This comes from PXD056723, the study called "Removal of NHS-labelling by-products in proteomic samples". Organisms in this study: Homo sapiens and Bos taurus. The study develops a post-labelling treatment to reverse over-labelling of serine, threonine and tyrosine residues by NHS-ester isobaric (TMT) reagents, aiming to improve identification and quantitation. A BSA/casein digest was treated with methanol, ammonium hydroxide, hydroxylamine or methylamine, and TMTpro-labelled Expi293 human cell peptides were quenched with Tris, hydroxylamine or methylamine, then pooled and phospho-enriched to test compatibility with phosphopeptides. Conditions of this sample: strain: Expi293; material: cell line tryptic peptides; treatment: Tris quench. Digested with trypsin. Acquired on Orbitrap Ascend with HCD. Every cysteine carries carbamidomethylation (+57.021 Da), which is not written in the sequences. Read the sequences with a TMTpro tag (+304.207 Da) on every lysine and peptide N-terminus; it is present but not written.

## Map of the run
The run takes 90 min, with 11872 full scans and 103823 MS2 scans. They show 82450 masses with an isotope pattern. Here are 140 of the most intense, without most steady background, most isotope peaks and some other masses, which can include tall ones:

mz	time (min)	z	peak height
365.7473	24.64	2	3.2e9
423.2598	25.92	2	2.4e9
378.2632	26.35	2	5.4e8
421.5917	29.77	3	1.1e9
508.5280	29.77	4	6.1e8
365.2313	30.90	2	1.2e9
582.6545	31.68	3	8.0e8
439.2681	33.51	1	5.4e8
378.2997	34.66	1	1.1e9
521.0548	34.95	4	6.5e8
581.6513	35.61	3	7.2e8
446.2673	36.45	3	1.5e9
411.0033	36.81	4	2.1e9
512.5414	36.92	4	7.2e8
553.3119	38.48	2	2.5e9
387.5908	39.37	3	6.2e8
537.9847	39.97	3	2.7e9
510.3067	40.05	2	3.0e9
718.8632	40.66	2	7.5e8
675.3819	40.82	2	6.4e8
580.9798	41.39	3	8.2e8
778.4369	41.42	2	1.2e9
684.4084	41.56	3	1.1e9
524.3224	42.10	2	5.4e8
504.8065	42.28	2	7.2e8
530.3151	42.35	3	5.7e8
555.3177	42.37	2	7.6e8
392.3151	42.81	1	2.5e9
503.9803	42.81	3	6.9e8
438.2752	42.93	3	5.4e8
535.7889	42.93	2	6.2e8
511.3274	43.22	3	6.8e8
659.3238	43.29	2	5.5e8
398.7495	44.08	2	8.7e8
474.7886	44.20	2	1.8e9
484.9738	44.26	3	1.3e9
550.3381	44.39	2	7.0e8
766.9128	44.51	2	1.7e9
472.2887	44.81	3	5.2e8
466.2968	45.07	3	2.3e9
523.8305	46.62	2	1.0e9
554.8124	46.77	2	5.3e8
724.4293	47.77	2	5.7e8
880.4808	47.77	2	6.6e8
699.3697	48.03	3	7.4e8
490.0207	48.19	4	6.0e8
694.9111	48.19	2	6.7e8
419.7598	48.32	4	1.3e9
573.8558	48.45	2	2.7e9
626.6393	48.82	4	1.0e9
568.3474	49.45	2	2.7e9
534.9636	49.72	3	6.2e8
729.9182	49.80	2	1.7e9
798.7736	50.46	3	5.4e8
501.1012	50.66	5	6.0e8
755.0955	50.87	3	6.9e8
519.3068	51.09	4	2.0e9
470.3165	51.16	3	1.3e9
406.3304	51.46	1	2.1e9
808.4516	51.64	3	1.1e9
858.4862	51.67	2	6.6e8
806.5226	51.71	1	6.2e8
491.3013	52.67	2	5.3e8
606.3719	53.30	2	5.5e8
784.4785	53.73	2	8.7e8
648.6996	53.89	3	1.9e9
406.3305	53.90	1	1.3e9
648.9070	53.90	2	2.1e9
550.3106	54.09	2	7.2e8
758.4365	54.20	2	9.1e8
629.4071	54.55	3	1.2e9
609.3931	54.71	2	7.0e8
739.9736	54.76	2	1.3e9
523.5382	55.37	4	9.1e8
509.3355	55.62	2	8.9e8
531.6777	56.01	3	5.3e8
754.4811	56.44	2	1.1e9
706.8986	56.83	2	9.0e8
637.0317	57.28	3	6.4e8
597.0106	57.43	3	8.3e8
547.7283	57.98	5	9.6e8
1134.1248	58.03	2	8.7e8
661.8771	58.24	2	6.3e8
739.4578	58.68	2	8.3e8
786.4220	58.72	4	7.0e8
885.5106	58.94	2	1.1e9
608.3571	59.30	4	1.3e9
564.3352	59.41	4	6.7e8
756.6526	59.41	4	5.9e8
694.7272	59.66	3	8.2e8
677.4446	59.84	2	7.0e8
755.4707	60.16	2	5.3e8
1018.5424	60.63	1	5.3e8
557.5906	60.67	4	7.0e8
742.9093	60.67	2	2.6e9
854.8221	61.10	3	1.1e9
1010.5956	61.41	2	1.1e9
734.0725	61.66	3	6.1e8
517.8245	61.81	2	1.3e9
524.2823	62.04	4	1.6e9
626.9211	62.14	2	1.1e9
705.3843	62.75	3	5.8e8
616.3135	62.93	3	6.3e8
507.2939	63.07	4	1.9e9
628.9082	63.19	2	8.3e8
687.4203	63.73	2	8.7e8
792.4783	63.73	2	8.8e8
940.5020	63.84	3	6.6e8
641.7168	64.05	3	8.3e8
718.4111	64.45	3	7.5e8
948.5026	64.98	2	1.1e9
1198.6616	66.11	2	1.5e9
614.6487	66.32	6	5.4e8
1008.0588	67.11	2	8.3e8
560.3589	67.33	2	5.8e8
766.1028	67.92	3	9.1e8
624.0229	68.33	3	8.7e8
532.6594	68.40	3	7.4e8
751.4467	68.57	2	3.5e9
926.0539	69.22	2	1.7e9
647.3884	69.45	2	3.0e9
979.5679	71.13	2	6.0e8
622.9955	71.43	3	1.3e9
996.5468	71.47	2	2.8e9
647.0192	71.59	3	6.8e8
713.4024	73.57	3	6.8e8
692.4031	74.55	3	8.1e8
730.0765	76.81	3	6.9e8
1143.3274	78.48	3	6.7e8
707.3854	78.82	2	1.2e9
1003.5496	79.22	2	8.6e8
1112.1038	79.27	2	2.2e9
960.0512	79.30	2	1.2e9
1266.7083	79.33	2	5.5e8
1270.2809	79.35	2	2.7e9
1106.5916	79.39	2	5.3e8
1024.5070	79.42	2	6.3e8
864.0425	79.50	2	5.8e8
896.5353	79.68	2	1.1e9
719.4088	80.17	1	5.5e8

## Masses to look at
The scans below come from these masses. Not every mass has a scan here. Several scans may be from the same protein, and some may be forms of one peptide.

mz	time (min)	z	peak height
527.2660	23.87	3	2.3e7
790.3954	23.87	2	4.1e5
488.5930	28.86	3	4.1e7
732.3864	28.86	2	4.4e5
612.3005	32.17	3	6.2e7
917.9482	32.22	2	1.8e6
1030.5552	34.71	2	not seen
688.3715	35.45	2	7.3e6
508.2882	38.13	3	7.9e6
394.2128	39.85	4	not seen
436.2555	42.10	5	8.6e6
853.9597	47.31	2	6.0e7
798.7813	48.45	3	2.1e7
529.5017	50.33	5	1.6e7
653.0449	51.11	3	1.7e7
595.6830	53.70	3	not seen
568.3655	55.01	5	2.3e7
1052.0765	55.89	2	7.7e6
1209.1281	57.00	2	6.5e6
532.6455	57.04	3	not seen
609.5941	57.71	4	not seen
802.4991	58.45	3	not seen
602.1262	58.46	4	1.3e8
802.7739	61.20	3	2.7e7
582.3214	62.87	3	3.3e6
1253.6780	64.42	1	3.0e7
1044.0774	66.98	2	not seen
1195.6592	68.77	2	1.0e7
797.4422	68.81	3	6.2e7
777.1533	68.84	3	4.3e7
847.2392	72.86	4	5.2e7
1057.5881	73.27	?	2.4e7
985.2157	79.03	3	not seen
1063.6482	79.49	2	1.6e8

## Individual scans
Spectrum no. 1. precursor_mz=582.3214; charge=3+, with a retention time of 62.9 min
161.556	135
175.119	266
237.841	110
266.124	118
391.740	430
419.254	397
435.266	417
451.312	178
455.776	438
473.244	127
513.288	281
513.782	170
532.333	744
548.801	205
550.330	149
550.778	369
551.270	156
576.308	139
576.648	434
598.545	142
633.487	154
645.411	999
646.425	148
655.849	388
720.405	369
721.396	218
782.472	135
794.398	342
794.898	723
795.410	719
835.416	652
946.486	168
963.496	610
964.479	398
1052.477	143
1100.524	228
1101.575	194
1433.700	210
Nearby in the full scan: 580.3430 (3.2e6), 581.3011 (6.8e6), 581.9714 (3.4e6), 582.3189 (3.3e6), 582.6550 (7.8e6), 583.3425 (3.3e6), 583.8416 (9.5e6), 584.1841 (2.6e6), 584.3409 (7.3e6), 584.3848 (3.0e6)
Identified fragments: 175.119 y1, 435.266 y3, 720.405 y6, 835.416 y7, 963.496 y8, 1100.524 y9, 550.778 y9²⁺, 419.254 b1, 532.333 b2, 645.411 b3, 782.472 b4, 391.740 b4²⁺, 455.776 b5²⁺, 513.288 b6²⁺, 548.801 b7²⁺, 655.849 b9²⁺, 473.244 y8-H2O²⁺, 576.308 parent-H2O³⁺, 576.648 parent-NH3³⁺, 266.124 int(HQ)
Likeliest peptide: NLLHQDAVDLFR
Estimated probability: 0.99

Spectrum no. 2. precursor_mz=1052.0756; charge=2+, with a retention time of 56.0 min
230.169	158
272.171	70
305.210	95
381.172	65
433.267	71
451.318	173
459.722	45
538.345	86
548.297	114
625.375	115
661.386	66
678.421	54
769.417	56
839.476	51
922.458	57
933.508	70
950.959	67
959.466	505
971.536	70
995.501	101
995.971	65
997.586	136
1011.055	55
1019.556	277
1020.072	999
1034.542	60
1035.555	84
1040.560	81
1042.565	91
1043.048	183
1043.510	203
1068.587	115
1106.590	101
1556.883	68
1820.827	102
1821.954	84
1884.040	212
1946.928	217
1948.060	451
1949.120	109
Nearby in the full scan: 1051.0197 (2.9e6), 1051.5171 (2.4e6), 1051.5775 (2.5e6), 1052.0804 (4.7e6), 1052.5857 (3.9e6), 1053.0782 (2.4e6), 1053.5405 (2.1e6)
Identified fragments: 451.318 y1, 538.345 y2, 625.375 y3, 997.586 y7, 433.267 b1, 548.297 b2, 661.386 b3, 922.458 b5, 1035.555 b6, 1106.590 b7
Likeliest peptide: QDLM[Oxidation]NIAGTTLSSK
Estimated probability: 0.99

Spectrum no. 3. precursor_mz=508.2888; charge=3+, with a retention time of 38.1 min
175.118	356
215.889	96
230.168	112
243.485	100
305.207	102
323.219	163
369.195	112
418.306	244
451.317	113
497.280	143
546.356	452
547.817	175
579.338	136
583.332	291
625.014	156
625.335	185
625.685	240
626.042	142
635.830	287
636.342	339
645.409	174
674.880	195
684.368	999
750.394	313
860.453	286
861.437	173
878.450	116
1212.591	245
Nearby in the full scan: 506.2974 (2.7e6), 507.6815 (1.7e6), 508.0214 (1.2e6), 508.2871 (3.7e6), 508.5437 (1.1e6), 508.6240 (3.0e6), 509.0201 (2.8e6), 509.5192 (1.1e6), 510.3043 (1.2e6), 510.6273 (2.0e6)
Identified fragments: 175.118 y1, 369.195 y3, 579.338 y5, 636.342 y6, 750.394 y7, 878.450 y8, 418.306 b1, 546.356 b2, 645.409 b3, 674.880 b10²⁺, 861.437 y8-NH3
Likeliest peptide: LQVQNGPIGHR
Estimated probability: 0.90

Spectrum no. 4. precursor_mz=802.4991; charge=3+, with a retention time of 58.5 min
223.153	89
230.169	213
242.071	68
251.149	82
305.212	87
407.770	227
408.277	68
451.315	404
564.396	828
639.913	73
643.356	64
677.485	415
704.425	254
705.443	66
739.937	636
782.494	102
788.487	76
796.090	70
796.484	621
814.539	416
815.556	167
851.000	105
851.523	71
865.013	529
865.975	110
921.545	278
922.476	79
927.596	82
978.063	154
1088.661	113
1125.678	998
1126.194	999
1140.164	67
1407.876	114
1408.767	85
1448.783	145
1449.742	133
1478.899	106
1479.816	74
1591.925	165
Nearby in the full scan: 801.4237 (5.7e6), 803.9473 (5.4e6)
Identified fragments: 451.315 y1, 564.396 y2, 677.485 y3, 814.539 y4, 407.770 y4²⁺, 639.913 b7²⁺, 704.425 b8²⁺, 1478.899 b9, 739.937 b9²⁺, 1591.925 b10, 796.484 b10²⁺, 865.013 b11²⁺, 921.545 b12²⁺, 223.153 int(IH-CO), 251.149 int(IH), 305.212 intact tag
Likeliest peptide: LKGSGNLEAIHIIK
Estimated probability: 0.99

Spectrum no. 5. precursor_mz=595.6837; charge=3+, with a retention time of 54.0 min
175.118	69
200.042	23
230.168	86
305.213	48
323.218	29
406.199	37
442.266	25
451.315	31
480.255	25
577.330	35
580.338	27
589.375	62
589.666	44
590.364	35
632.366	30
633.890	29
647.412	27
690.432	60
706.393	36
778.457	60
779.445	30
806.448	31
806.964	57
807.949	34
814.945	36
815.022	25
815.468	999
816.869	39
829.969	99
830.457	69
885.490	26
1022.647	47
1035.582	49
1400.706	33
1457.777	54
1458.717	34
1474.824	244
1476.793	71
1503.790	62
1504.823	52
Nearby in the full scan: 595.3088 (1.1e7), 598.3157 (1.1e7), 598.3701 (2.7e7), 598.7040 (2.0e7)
Identified fragments: 175.118 y1, 406.199 y4, 632.366 y6, 589.375 y8²⁺, 633.890 b6²⁺, 690.432 b7²⁺, 305.213 intact tag
Likeliest peptide: GMDKILLSSGR
Estimated probability: 0.90

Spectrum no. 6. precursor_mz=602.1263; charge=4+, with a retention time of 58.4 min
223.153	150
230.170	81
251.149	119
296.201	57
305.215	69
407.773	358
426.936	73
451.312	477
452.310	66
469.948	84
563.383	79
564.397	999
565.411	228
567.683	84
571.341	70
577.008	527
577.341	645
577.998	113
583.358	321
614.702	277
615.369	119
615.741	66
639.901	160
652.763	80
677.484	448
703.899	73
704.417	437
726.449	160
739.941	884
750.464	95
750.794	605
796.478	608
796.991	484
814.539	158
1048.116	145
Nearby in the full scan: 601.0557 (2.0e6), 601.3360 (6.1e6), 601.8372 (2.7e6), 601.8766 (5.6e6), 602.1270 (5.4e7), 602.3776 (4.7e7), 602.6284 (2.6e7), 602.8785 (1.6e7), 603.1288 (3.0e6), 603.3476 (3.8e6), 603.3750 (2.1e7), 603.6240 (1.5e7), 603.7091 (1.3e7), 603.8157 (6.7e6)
The same neutral mass as scan 4, in a different charge state and at about the same time. Shared peaks include scan 4's b8²⁺, b9²⁺, b10²⁺, y1, y2, y3, y4 and y4²⁺.
Identified fragments: 451.312 y1, 564.397 y2, 677.484 y3, 814.539 y4, 407.773 y4²⁺, 583.358 b6²⁺, 639.901 b7²⁺, 704.417 b8²⁺, 739.941 b9²⁺, 796.478 b10²⁺, 577.008 b11³⁺, 614.702 b12³⁺, 223.153 int(IH-CO), 251.149 int(IH), 577.341 b11³⁺ 13C
Likeliest peptide: LKGSGNLEAIHIIK
Estimated probability: 0.99

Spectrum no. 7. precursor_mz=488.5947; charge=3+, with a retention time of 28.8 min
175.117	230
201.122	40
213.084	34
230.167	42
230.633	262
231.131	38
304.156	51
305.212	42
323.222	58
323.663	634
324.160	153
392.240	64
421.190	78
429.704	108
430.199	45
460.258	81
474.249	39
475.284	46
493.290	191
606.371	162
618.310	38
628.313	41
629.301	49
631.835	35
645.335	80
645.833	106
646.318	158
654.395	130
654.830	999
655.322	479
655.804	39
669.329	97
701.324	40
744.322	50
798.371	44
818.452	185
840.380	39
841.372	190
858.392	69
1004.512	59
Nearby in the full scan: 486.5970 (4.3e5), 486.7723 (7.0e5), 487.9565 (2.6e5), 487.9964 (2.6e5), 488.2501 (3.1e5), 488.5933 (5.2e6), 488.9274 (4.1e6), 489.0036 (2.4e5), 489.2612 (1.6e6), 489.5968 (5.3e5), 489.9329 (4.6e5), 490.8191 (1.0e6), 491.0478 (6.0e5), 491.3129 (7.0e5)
Identified fragments: 175.117 y1, 304.156 y2, 460.258 y3, 230.633 y3²⁺, 646.318 y5, 323.663 y5²⁺, 858.392 y7, 429.704 y7²⁺, 392.240 b1, 493.290 b2, 606.371 b3, 818.452 b5, 1004.512 b7, 645.335 b9²⁺, 628.313 y5-H2O, 629.301 y5-NH3, 744.322 y6-NH3, 840.380 y7-H2O, 841.372 y7-NH3, 421.190 y7-NH3²⁺, 475.284 b2-H2O, 213.084 int(PD), 305.212 intact tag, 645.833 b9²⁺ 13C
Likeliest peptide: STLPDADRER
Estimated probability: 0.99

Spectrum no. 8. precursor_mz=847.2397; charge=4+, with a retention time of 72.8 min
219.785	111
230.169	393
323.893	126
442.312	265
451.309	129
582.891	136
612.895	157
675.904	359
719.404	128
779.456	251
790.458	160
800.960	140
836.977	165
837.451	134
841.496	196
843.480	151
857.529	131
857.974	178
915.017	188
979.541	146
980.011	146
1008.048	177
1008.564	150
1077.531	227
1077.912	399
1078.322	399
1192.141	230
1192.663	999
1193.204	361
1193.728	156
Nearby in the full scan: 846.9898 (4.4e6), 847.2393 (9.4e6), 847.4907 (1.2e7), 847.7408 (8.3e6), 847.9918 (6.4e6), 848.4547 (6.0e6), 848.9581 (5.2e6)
Identified fragments: 442.312 y2²⁺, 836.977 y9²⁺, 582.891 b6²⁺, 675.904 b8²⁺, 800.960 b10²⁺, 915.017 b12²⁺, 979.541 b13²⁺, 1008.048 b14²⁺
Likeliest peptide: KLGGSLADSYLDEGFLLDKK
Estimated probability: 0.90

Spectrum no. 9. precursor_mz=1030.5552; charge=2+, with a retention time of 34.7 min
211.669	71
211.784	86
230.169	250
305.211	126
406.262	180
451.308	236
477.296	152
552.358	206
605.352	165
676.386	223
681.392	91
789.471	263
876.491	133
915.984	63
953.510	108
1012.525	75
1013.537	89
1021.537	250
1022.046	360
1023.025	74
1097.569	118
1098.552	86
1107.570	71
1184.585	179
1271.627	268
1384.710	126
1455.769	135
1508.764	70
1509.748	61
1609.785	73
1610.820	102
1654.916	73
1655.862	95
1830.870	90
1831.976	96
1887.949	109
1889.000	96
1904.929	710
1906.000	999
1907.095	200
Identified fragments: 451.308 y1, 552.358 y2, 681.392 y3, 953.510 y6, 1097.569 y8, 1184.585 y9, 1271.627 y10, 1384.710 y11, 1455.769 y12, 406.262 b1, 477.296 b2, 605.352 b3, 676.386 b4, 789.471 b5, 876.491 b6, 1107.570 b9, 1508.764 b13, 1609.785 b14, 1021.537 parent-H2O²⁺, 1022.046 parent-NH3²⁺, 305.211 intact tag
Likeliest peptide: TAQALSSGSGSQETK
Estimated probability: 0.99

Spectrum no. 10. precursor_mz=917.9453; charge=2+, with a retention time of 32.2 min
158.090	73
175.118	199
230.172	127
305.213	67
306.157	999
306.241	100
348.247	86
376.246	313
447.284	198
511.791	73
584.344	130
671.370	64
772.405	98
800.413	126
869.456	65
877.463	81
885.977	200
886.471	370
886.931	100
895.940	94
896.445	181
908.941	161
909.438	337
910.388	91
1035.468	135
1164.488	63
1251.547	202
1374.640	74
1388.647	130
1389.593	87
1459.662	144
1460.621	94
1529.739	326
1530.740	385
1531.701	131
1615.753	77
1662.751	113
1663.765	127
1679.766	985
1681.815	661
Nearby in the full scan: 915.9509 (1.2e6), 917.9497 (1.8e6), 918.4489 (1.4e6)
Identified fragments: 175.118 y1, 306.157 y2, 1035.468 y10, 1251.547 y12, 1459.662 y14, 376.246 b1, 447.284 b2, 584.344 b3, 671.370 b4, 800.413 b5, 1529.739 b13, 158.090 y1-NH3, 908.941 parent-H2O²⁺, 909.438 parent-NH3²⁺, 305.213 intact tag, 1530.740 b13 13C
Likeliest peptide: AAHSEGNTTAGLDMR
Estimated probability: 0.99

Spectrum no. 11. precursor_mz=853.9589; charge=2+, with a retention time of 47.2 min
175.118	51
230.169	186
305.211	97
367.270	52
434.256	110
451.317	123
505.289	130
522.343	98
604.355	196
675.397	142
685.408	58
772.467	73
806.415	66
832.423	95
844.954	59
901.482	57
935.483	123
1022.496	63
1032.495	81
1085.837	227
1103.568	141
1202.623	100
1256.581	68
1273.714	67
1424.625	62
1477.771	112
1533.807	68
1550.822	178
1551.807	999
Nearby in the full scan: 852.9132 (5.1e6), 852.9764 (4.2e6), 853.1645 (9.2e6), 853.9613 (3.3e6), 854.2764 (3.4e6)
Identified fragments: 451.317 y1, 522.343 y2, 685.408 y3, 772.467 y4, 901.482 y5, 1103.568 y7, 1202.623 y8, 434.256 b1, 505.289 b2, 604.355 b3, 675.397 b4, 935.483 b6, 1022.496 b7, 1256.581 b9, 844.954 parent-H2O²⁺, 305.211 intact tag
Likeliest peptide: EAVAMESYAK
Estimated probability: 0.99

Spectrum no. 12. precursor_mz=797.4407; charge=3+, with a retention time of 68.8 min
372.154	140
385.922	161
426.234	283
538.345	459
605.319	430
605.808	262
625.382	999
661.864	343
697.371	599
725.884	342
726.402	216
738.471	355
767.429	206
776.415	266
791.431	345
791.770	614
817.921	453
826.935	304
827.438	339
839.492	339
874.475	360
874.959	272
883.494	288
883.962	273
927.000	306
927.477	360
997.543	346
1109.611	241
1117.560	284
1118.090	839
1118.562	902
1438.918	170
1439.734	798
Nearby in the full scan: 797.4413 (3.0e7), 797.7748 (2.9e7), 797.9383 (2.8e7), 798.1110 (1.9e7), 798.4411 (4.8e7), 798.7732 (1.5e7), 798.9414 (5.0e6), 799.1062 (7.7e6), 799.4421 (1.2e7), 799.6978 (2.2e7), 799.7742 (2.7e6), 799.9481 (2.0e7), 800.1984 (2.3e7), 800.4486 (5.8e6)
Compared with scan 2, the neutral mass is about 287.16 Da heavier. Shared peaks include scan 2's y2 and y3. Moved by the same mass: that scan's y1 to 738.471 (y4 here).
Identified fragments: 538.345 y2, 625.382 y3, 738.471 y4, 426.234 b4²⁺, 605.319 b7²⁺, 661.864 b8²⁺, 697.371 b9²⁺, 725.884 b10²⁺, 776.415 b11²⁺, 826.935 b12²⁺, 883.494 b13²⁺, 927.000 b14²⁺, 817.921 b12-H2O²⁺, 874.475 b13-H2O²⁺, 874.959 b13-NH3²⁺, 791.431 parent-H2O³⁺, 791.770 parent-NH3³⁺, 827.438 b12²⁺ 13C
Likeliest peptide: FRQDLMNIAGTTLSSK
Estimated probability: 0.99

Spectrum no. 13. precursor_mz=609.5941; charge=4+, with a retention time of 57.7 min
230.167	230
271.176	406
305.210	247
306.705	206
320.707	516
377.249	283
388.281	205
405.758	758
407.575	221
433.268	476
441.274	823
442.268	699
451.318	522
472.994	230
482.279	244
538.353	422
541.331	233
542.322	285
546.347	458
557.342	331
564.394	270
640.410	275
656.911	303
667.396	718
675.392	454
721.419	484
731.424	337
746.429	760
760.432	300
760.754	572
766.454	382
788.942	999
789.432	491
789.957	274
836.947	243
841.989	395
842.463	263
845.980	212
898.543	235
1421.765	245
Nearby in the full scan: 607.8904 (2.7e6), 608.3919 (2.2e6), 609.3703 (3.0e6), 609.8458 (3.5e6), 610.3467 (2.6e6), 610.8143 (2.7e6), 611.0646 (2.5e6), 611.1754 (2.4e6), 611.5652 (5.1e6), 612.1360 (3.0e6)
Identified fragments: 542.322 y6²⁺, 407.575 y7³⁺, 667.396 y8²⁺, 731.424 y9²⁺, 788.942 y10²⁺, 433.268 b1, 546.347 b2, 675.392 b3, 746.429 b4, 836.947 y11-NH3²⁺, 789.432 b11-NH3²⁺, 305.210 intact tag
Likeliest peptide: QLEAIDQLHLEYAKR
Estimated probability: 0.99

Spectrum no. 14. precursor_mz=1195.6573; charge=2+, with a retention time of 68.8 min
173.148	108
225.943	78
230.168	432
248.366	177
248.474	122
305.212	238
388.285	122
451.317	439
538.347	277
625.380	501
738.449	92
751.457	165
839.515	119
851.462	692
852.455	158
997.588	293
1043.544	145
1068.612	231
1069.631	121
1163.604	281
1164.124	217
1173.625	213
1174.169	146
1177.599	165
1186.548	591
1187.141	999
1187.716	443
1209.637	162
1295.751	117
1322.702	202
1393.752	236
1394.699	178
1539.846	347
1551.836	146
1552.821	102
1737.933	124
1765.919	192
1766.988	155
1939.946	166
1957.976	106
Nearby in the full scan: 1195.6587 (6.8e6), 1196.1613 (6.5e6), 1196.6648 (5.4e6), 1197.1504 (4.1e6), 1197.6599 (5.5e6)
Compared with scan 2, the neutral mass is about 287.16 Da heavier. Recurring here: that scan's y1, y2, y3 and y7. Shifted by that mass: that scan's b5 to 1209.637 (b7 here), b6 to 1322.702 (b8 here), b7 to 1393.752 (b9 here).
Identified fragments: 451.317 y1, 538.347 y2, 625.380 y3, 738.449 y4, 839.515 y5, 997.588 y7, 1068.612 y8, 1295.751 y10, 1539.846 y12, 851.462 b4, 1209.637 b7, 1322.702 b8, 1393.752 b9, 1551.836 b11, 1765.919 y14-NH3, 1187.141 parent-NH3²⁺, 305.212 intact tag
Likeliest peptide: FRQDLMNIAGTTLSSK
Estimated probability: 0.99

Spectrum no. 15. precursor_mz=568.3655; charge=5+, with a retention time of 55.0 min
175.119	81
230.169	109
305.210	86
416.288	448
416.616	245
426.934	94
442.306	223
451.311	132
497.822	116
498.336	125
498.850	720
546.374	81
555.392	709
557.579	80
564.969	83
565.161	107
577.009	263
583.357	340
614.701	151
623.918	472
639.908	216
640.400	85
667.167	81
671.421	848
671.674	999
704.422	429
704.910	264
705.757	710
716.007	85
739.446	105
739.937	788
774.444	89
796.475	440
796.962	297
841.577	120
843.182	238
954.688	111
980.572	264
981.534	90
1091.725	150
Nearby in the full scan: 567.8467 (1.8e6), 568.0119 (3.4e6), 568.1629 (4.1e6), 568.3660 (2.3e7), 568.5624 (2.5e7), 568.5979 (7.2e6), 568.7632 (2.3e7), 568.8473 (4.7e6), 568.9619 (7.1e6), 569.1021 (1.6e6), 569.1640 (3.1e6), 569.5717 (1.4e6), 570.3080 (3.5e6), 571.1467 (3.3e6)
Compared with scan 6, the neutral mass is about 432.32 Da heavier. The peaks in common include scan 6's b6²⁺, b7²⁺, b8²⁺, b9²⁺, b10²⁺, b11³⁺, b12³⁺ and y1. Moved by the same mass, divided by the ion's charge: scan 6's y4²⁺ to 623.918 (y5²⁺ here).
Identified fragments: 451.311 y1, 442.306 y2²⁺, 498.850 y3²⁺, 555.392 y4²⁺, 623.918 y5²⁺, 416.288 y5³⁺, 497.822 b4²⁺, 583.357 b6²⁺, 639.908 b7²⁺, 704.422 b8²⁺, 739.937 b9²⁺, 796.475 b10²⁺, 577.009 b11³⁺, 614.701 b12³⁺, 564.969 parent-NH3⁵⁺, 305.210 intact tag
Likeliest peptide: LKGSGNLEAIHIIKK
Estimated probability: 0.99

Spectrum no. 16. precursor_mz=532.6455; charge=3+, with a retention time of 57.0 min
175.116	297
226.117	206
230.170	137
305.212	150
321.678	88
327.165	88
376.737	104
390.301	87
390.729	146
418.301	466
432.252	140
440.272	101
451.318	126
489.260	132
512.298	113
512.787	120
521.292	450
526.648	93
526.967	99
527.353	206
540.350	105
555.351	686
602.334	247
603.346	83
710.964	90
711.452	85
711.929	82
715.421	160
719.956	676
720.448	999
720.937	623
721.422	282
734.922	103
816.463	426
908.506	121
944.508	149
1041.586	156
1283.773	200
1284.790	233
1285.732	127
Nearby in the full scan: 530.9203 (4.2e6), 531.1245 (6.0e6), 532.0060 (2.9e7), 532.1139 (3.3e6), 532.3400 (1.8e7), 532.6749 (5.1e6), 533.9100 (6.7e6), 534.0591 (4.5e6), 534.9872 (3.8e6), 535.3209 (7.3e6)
Identified fragments: 175.116 y1, 489.260 y4, 602.334 y5, 715.421 y6, 816.463 y7, 944.508 y8, 1041.586 y9, 521.292 y9²⁺, 418.301 b1, 555.351 b2, 390.729 b4²⁺, 512.298 y9-H2O²⁺, 512.787 y9-NH3²⁺, 432.252 b5-H2O²⁺, 390.301 a1, 527.353 a2, 526.648 parent-H2O³⁺, 526.967 parent-NH3³⁺, 226.117 int(PQ), 327.165 int(PQT), 305.212 intact tag
Likeliest peptide: IHPQTIIAGWR
Estimated probability: 0.99

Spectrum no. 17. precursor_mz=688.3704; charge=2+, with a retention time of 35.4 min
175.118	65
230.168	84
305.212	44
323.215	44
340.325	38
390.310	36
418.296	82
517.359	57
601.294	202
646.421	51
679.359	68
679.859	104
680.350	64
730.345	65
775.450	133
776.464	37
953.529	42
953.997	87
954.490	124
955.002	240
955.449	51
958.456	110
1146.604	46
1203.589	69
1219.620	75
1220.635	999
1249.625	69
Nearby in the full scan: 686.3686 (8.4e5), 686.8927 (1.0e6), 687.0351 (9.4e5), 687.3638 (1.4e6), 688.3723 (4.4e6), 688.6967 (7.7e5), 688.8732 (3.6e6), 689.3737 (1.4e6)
Identified fragments: 175.118 y1, 730.345 y6, 958.456 y8, 418.296 b1, 517.359 b2, 775.450 b4, 679.859 parent-NH3²⁺, 305.212 intact tag
Likeliest peptide: IVEEPQSNR
Estimated probability: 0.99

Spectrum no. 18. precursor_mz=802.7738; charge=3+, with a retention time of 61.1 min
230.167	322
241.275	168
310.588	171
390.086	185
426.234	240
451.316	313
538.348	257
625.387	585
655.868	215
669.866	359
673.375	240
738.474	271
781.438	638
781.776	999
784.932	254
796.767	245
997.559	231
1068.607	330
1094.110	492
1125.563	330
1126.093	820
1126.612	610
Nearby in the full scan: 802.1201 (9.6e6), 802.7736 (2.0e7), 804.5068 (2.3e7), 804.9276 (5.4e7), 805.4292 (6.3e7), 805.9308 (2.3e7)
Relative to scan 12, this peptide measures about 16.00 Da heavier. Shared peaks include scan 12's b4²⁺, y2, y3 and y4. Moved by the same mass, divided by the ion's charge: that scan's b8²⁺ to 669.866.
Identified fragments: 451.316 y1, 538.348 y2, 625.387 y3, 738.474 y4, 997.559 y7, 1068.607 y8, 426.234 b4²⁺, 669.866 b8²⁺, 796.767 parent-H2O³⁺
Likeliest peptide: FRQDLM[Oxidation]NIAGTTLSSK
Estimated probability: 0.90

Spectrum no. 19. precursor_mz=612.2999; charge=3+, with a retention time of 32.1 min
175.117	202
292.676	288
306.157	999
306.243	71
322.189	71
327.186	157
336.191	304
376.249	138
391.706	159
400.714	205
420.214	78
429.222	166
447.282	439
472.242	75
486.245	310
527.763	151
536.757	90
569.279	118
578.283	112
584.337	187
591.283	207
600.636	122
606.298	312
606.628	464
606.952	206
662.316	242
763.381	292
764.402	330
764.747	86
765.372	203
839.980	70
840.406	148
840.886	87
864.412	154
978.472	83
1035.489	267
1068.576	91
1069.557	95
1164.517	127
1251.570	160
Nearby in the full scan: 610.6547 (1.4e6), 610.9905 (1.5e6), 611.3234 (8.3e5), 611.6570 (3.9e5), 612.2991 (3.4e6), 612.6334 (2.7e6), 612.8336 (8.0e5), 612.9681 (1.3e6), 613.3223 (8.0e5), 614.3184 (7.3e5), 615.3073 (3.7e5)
Same neutral mass as scan 10, in a different charge state and at about the same time. The peaks in common include scan 10's b1, b2, b3, y1, y2, y10 and y12.
Identified fragments: 175.117 y1, 306.157 y2, 591.283 y5, 662.316 y6, 763.381 y7, 864.412 y8, 978.472 y9, 1035.489 y10, 1164.517 y11, 1251.570 y12, 376.249 b1, 447.282 b2, 584.337 b3, 292.676 b3²⁺, 336.191 b4²⁺, 400.714 b5²⁺, 429.222 b6²⁺, 486.245 b7²⁺, 536.757 b8²⁺, 765.372 b13²⁺, 327.186 b4-H2O²⁺, 391.706 b5-H2O²⁺, 420.214 b6-H2O²⁺, 527.763 b8-H2O²⁺, 578.283 b9-H2O²⁺, 606.298 parent-H2O³⁺, 606.628 parent-NH3³⁺
Likeliest peptide: AAHSEGNTTAGLDMR
Estimated probability: 0.99

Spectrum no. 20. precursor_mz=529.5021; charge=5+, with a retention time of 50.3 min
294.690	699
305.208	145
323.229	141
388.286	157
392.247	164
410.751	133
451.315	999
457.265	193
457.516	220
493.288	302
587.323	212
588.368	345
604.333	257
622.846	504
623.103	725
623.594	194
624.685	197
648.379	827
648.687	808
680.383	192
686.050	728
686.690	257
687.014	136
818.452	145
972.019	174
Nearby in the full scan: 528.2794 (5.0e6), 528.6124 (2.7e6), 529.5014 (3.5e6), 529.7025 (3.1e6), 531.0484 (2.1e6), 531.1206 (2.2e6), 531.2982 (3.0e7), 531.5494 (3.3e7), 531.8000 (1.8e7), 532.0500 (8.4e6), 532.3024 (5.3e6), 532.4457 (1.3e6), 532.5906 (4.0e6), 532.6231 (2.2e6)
Against scan 7, the neutral mass is about 1179.71 Da heavier. Recurring here: that scan's b1, b2 and b5.
Identified fragments: 451.315 y1, 588.368 y2, 294.690 y2²⁺, 392.247 b1, 493.288 b2, 818.452 b5, 972.019 b15²⁺, 686.050 b16³⁺
Likeliest peptide: STLPDADREREAILAIHK
Estimated probability: 0.90

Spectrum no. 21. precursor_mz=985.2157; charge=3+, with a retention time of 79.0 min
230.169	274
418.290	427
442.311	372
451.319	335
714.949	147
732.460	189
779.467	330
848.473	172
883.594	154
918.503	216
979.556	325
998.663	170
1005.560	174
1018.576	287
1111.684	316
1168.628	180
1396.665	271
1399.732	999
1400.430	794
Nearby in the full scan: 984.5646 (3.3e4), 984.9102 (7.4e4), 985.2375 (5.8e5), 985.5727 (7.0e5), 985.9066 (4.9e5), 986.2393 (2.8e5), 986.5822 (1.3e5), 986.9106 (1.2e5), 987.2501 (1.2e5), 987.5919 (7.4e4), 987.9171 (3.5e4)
Identified fragments: 451.319 y1, 442.311 y2²⁺, 998.663 y3, 714.949 y7²⁺, 779.467 y8²⁺, 1018.576 y12²⁺, 732.460 b5, 918.503 b7, 1005.560 b8, 1168.628 b9, 979.556 parent-NH3³⁺
Likeliest peptide: LGGSLADSYLDEGFLLDKK
Estimated probability: 0.99

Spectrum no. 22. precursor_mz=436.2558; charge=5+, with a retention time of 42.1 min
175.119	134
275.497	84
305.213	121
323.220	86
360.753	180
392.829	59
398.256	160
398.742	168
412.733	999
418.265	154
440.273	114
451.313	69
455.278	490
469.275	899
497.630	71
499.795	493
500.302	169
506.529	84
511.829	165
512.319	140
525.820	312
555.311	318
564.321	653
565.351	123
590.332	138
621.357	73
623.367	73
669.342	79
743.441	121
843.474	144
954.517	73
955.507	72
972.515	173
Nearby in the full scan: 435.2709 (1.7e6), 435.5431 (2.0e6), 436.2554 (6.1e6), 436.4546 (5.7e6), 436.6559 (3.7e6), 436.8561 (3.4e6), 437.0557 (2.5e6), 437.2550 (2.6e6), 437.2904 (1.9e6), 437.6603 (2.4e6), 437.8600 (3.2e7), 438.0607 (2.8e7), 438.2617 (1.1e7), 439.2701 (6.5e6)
Identified fragments: 175.119 y1, 360.753 y3²⁺, 418.265 y4²⁺, 499.795 y5²⁺, 564.321 y6²⁺, 412.733 b4²⁺, 275.497 b4³⁺, 469.275 b5²⁺, 525.820 b6²⁺, 590.332 b7²⁺, 555.311 y6-H2O²⁺, 305.213 intact tag
Likeliest peptide: HRPELIEYDKLR
Estimated probability: 0.99

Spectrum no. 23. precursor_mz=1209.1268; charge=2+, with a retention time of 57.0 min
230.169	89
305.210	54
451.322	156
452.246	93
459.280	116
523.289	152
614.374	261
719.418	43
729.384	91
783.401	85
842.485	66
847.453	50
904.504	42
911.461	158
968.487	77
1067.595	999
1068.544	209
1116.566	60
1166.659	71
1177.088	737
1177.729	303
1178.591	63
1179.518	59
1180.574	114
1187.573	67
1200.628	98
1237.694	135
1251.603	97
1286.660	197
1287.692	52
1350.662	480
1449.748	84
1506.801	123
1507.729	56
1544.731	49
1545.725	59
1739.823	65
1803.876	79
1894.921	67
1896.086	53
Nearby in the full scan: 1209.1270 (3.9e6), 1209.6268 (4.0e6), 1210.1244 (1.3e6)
Identified fragments: 451.322 y1, 614.374 y2, 842.485 y4, 1067.595 y7, 1166.659 y8, 1237.694 y9, 1506.801 y12, 452.246 b1, 523.289 b2, 783.401 b4, 911.461 b5, 968.487 b6, 1180.574 b8, 1251.603 b9, 1350.662 b10, 1803.876 b15, 847.453 b5-CH4SO, 1286.660 b10-CH4SO, 1200.628 parent-NH3²⁺, 305.210 intact tag
Likeliest peptide: M[Oxidation]APYQGPDAVPGALDYK
Estimated probability: 0.99

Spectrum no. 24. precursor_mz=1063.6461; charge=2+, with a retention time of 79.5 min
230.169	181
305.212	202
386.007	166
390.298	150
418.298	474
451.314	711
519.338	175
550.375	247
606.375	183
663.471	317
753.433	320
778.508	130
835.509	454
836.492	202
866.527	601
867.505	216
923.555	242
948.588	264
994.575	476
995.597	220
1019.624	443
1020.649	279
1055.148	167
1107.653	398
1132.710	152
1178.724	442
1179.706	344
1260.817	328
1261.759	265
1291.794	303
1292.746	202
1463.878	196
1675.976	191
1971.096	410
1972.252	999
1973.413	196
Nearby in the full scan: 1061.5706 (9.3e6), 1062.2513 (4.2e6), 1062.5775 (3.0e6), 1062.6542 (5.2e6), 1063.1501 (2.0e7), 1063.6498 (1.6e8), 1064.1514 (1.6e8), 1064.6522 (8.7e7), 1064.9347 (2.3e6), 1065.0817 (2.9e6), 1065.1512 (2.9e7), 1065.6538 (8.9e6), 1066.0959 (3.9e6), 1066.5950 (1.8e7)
Identified fragments: 451.314 y1, 550.375 y2, 663.471 y3, 778.508 y4, 835.509 y5, 948.588 y6, 1019.624 y7, 1132.710 y8, 418.298 b1, 519.338 b2, 606.375 b3, 753.433 b4, 866.527 b5, 923.555 b6, 994.575 b7, 1107.653 b8, 1178.724 b9, 1291.794 b10, 1675.976 b14, 390.298 a1, 1055.148 parent-NH3²⁺, 305.212 intact tag
Likeliest peptide: LTSFIGAIAIGDLVK
Estimated probability: 0.99

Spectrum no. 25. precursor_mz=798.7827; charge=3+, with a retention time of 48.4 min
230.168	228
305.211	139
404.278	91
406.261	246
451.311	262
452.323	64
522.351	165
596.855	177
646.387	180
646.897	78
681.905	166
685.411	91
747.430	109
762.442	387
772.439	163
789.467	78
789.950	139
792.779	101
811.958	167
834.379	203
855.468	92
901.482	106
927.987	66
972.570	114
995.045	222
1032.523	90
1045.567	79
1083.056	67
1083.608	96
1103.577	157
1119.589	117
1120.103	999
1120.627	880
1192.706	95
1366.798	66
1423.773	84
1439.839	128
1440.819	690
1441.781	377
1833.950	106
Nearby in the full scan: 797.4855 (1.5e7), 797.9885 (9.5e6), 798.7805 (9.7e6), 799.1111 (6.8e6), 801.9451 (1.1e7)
Compared with scan 11, the neutral mass is about 687.42 Da heavier. The peaks in common include that scan's y1, y2, y3, y5 and y7. Moved by the same mass: that scan's b2 to 1192.706 (b6 here).
Identified fragments: 451.311 y1, 522.351 y2, 685.411 y3, 772.439 y4, 901.482 y5, 1032.523 y6, 1103.577 y7, 995.045 y13²⁺, 406.261 b1, 1192.706 b6, 596.855 b6²⁺, 646.387 b7²⁺, 681.905 b8²⁺, 747.430 b9²⁺, 811.958 b10²⁺, 855.468 b11²⁺, 927.987 b12-H2O²⁺, 792.779 parent-H2O³⁺, 305.211 intact tag
Likeliest peptide: TPGKEAVAMESYAK
Estimated probability: 0.99

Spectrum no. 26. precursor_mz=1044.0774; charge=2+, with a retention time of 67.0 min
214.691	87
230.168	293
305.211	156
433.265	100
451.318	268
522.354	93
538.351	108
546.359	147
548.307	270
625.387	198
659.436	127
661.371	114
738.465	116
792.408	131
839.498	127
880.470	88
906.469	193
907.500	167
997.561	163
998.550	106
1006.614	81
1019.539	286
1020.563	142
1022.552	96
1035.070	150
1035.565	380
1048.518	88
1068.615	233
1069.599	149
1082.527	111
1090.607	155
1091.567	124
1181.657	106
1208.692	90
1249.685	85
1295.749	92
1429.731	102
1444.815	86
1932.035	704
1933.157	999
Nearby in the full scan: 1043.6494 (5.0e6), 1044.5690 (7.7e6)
Against scan 2, the neutral mass is about 16.00 Da lighter. The peaks in common include scan 2's b1, b2, y1, y2 and y3. Moved by the same mass: scan 2's b5 to 906.469, b6 to 1019.539, b7 to 1090.607.
Identified fragments: 451.318 y1, 538.351 y2, 625.387 y3, 738.465 y4, 1068.615 y8, 1295.749 y10, 433.265 b1, 548.307 b2, 906.469 b5, 1019.539 b6, 1090.607 b7, 1035.070 parent-H2O²⁺, 1035.565 parent-NH3²⁺, 305.211 intact tag
Likeliest peptide: QDLMNIAGTTLSSK
Estimated probability: 0.99
Looks chimeric with: GLAITFVSDENDAK [z=2] - 522.354 y2, 546.359 b3, 659.436 b4, 880.470 y5, 1082.527 y7

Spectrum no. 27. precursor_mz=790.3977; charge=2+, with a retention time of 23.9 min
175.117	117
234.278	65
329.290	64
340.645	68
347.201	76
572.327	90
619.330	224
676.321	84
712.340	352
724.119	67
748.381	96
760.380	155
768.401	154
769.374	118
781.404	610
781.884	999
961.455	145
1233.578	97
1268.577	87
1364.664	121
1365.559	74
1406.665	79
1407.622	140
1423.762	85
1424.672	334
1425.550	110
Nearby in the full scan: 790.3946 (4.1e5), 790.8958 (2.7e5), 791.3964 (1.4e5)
Identified fragments: 175.117 y1, 347.201 y3, 961.455 y8, 619.330 b4, 748.381 b5, 1233.578 b9, 781.884 parent-NH3²⁺
Likeliest peptide: AGADEERAETAR
Estimated probability: 0.90

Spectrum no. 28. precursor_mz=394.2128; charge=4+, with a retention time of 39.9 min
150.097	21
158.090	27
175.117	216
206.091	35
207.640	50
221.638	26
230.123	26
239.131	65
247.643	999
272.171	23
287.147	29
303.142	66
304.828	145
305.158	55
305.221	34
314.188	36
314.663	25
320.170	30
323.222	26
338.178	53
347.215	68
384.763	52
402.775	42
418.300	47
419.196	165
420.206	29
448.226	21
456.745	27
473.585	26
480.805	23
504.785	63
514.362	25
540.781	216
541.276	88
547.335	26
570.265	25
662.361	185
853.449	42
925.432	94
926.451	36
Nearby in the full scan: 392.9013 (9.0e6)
Identified fragments: 175.117 y1, 247.643 y3²⁺, 305.158 y4²⁺, 456.745 y6²⁺, 304.828 y6³⁺, 418.300 b1, 547.335 b2, 662.361 b3, 540.781 b6²⁺, 158.090 y1-NH3, 314.188 y2-NH3, 239.131 y3-NH3²⁺, 448.226 y6-NH3²⁺, 570.265 y8-NH3²⁺, 320.170 int(YR)
Likeliest peptide: LEDFRDYRR
Estimated probability: 0.99

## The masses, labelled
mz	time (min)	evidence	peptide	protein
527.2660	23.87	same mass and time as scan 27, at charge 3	AGADEERAETAR	CCT2
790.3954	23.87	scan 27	AGADEERAETAR	CCT2
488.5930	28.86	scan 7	STLPDADRER	ACTN4
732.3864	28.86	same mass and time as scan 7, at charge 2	STLPDADRER	ACTN4
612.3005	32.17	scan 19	AAHSEGNTTAGLDMR	CCT2
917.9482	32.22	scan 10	AAHSEGNTTAGLDMR	CCT2
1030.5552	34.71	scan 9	TAQALSSGSGSQETK	OXSR1
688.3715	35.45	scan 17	IVEEPQSNR	OXSR1
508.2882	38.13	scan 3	LQVQNGPIGHR	SYNJ2BP
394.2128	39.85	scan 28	LEDFRDYRR	ACTN4 (or a close relative)
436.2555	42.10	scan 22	HRPELIEYDKLR	ACTN4
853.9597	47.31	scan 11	EAVAMESYAK	CCT2
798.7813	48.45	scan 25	TPGKEAVAMESYAK	CCT2
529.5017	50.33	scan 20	STLPDADREREAILAIHK	ACTN4
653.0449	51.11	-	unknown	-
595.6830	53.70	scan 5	GMDKILLSSGR	CCT2
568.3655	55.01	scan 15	LKGSGNLEAIHIIKK	CCT2
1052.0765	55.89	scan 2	QDLM[Oxidation]NIAGTTLSSK	CCT2
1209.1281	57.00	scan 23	M[Oxidation]APYQGPDAVPGALDYK	ACTN4
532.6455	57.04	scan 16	IHPQTIIAGWR	CCT2
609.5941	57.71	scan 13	QLEAIDQLHLEYAKR	ACTN4
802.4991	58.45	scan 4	LKGSGNLEAIHIIK	CCT2
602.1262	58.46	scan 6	LKGSGNLEAIHIIK	CCT2
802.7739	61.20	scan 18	FRQDLM[Oxidation]NIAGTTLSSK	CCT2
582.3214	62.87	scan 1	NLLHQDAVDLFR	SYNJ2BP
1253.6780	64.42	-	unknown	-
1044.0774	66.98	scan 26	QDLMNIAGTTLSSK	CCT2
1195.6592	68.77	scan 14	FRQDLMNIAGTTLSSK	CCT2
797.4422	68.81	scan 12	FRQDLMNIAGTTLSSK	CCT2
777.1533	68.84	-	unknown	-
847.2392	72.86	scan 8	KLGGSLADSYLDEGFLLDKK	CCT2
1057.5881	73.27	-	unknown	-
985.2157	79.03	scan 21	LGGSLADSYLDEGFLLDKK	CCT2
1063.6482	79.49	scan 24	LTSFIGAIAIGDLVK	CCT2

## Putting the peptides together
- Scans 1 and 3: 2 peptides of Synaptojanin-2-binding protein (SYNJ2BP, P57105). These scans cover residues 75-86 and 100-110 of its 145 residues.
- Scans 2, 4, 5, 6, 8, 10, 11, 12, 14, 15, 16, 18, 19, 21, 24, 25, 26 and 27: 13 peptides of T-complex protein 1 subunit beta (CCT2, P78371). These scans cover residues 14-40, 47-57, 121-131, 155-170, 190-223, 428-441 and 467-481 of its 535 residues.
- Scans 7, 13, 20, 22, 23 and 28: 6 peptides of Alpha-actinin-4 (ACTN4, O43707). These scans cover residues 205-216, 332-340, 522-536, 575-592 and 883-899 of its 911 residues. 1 of the peptides could also come from a close relative.
- Scans 9 and 17: 2 peptides of Serine/threonine-protein kinase OSR1 (OXSR1, O95747). These scans cover residues 417-431 and 489-497 of its 527 residues.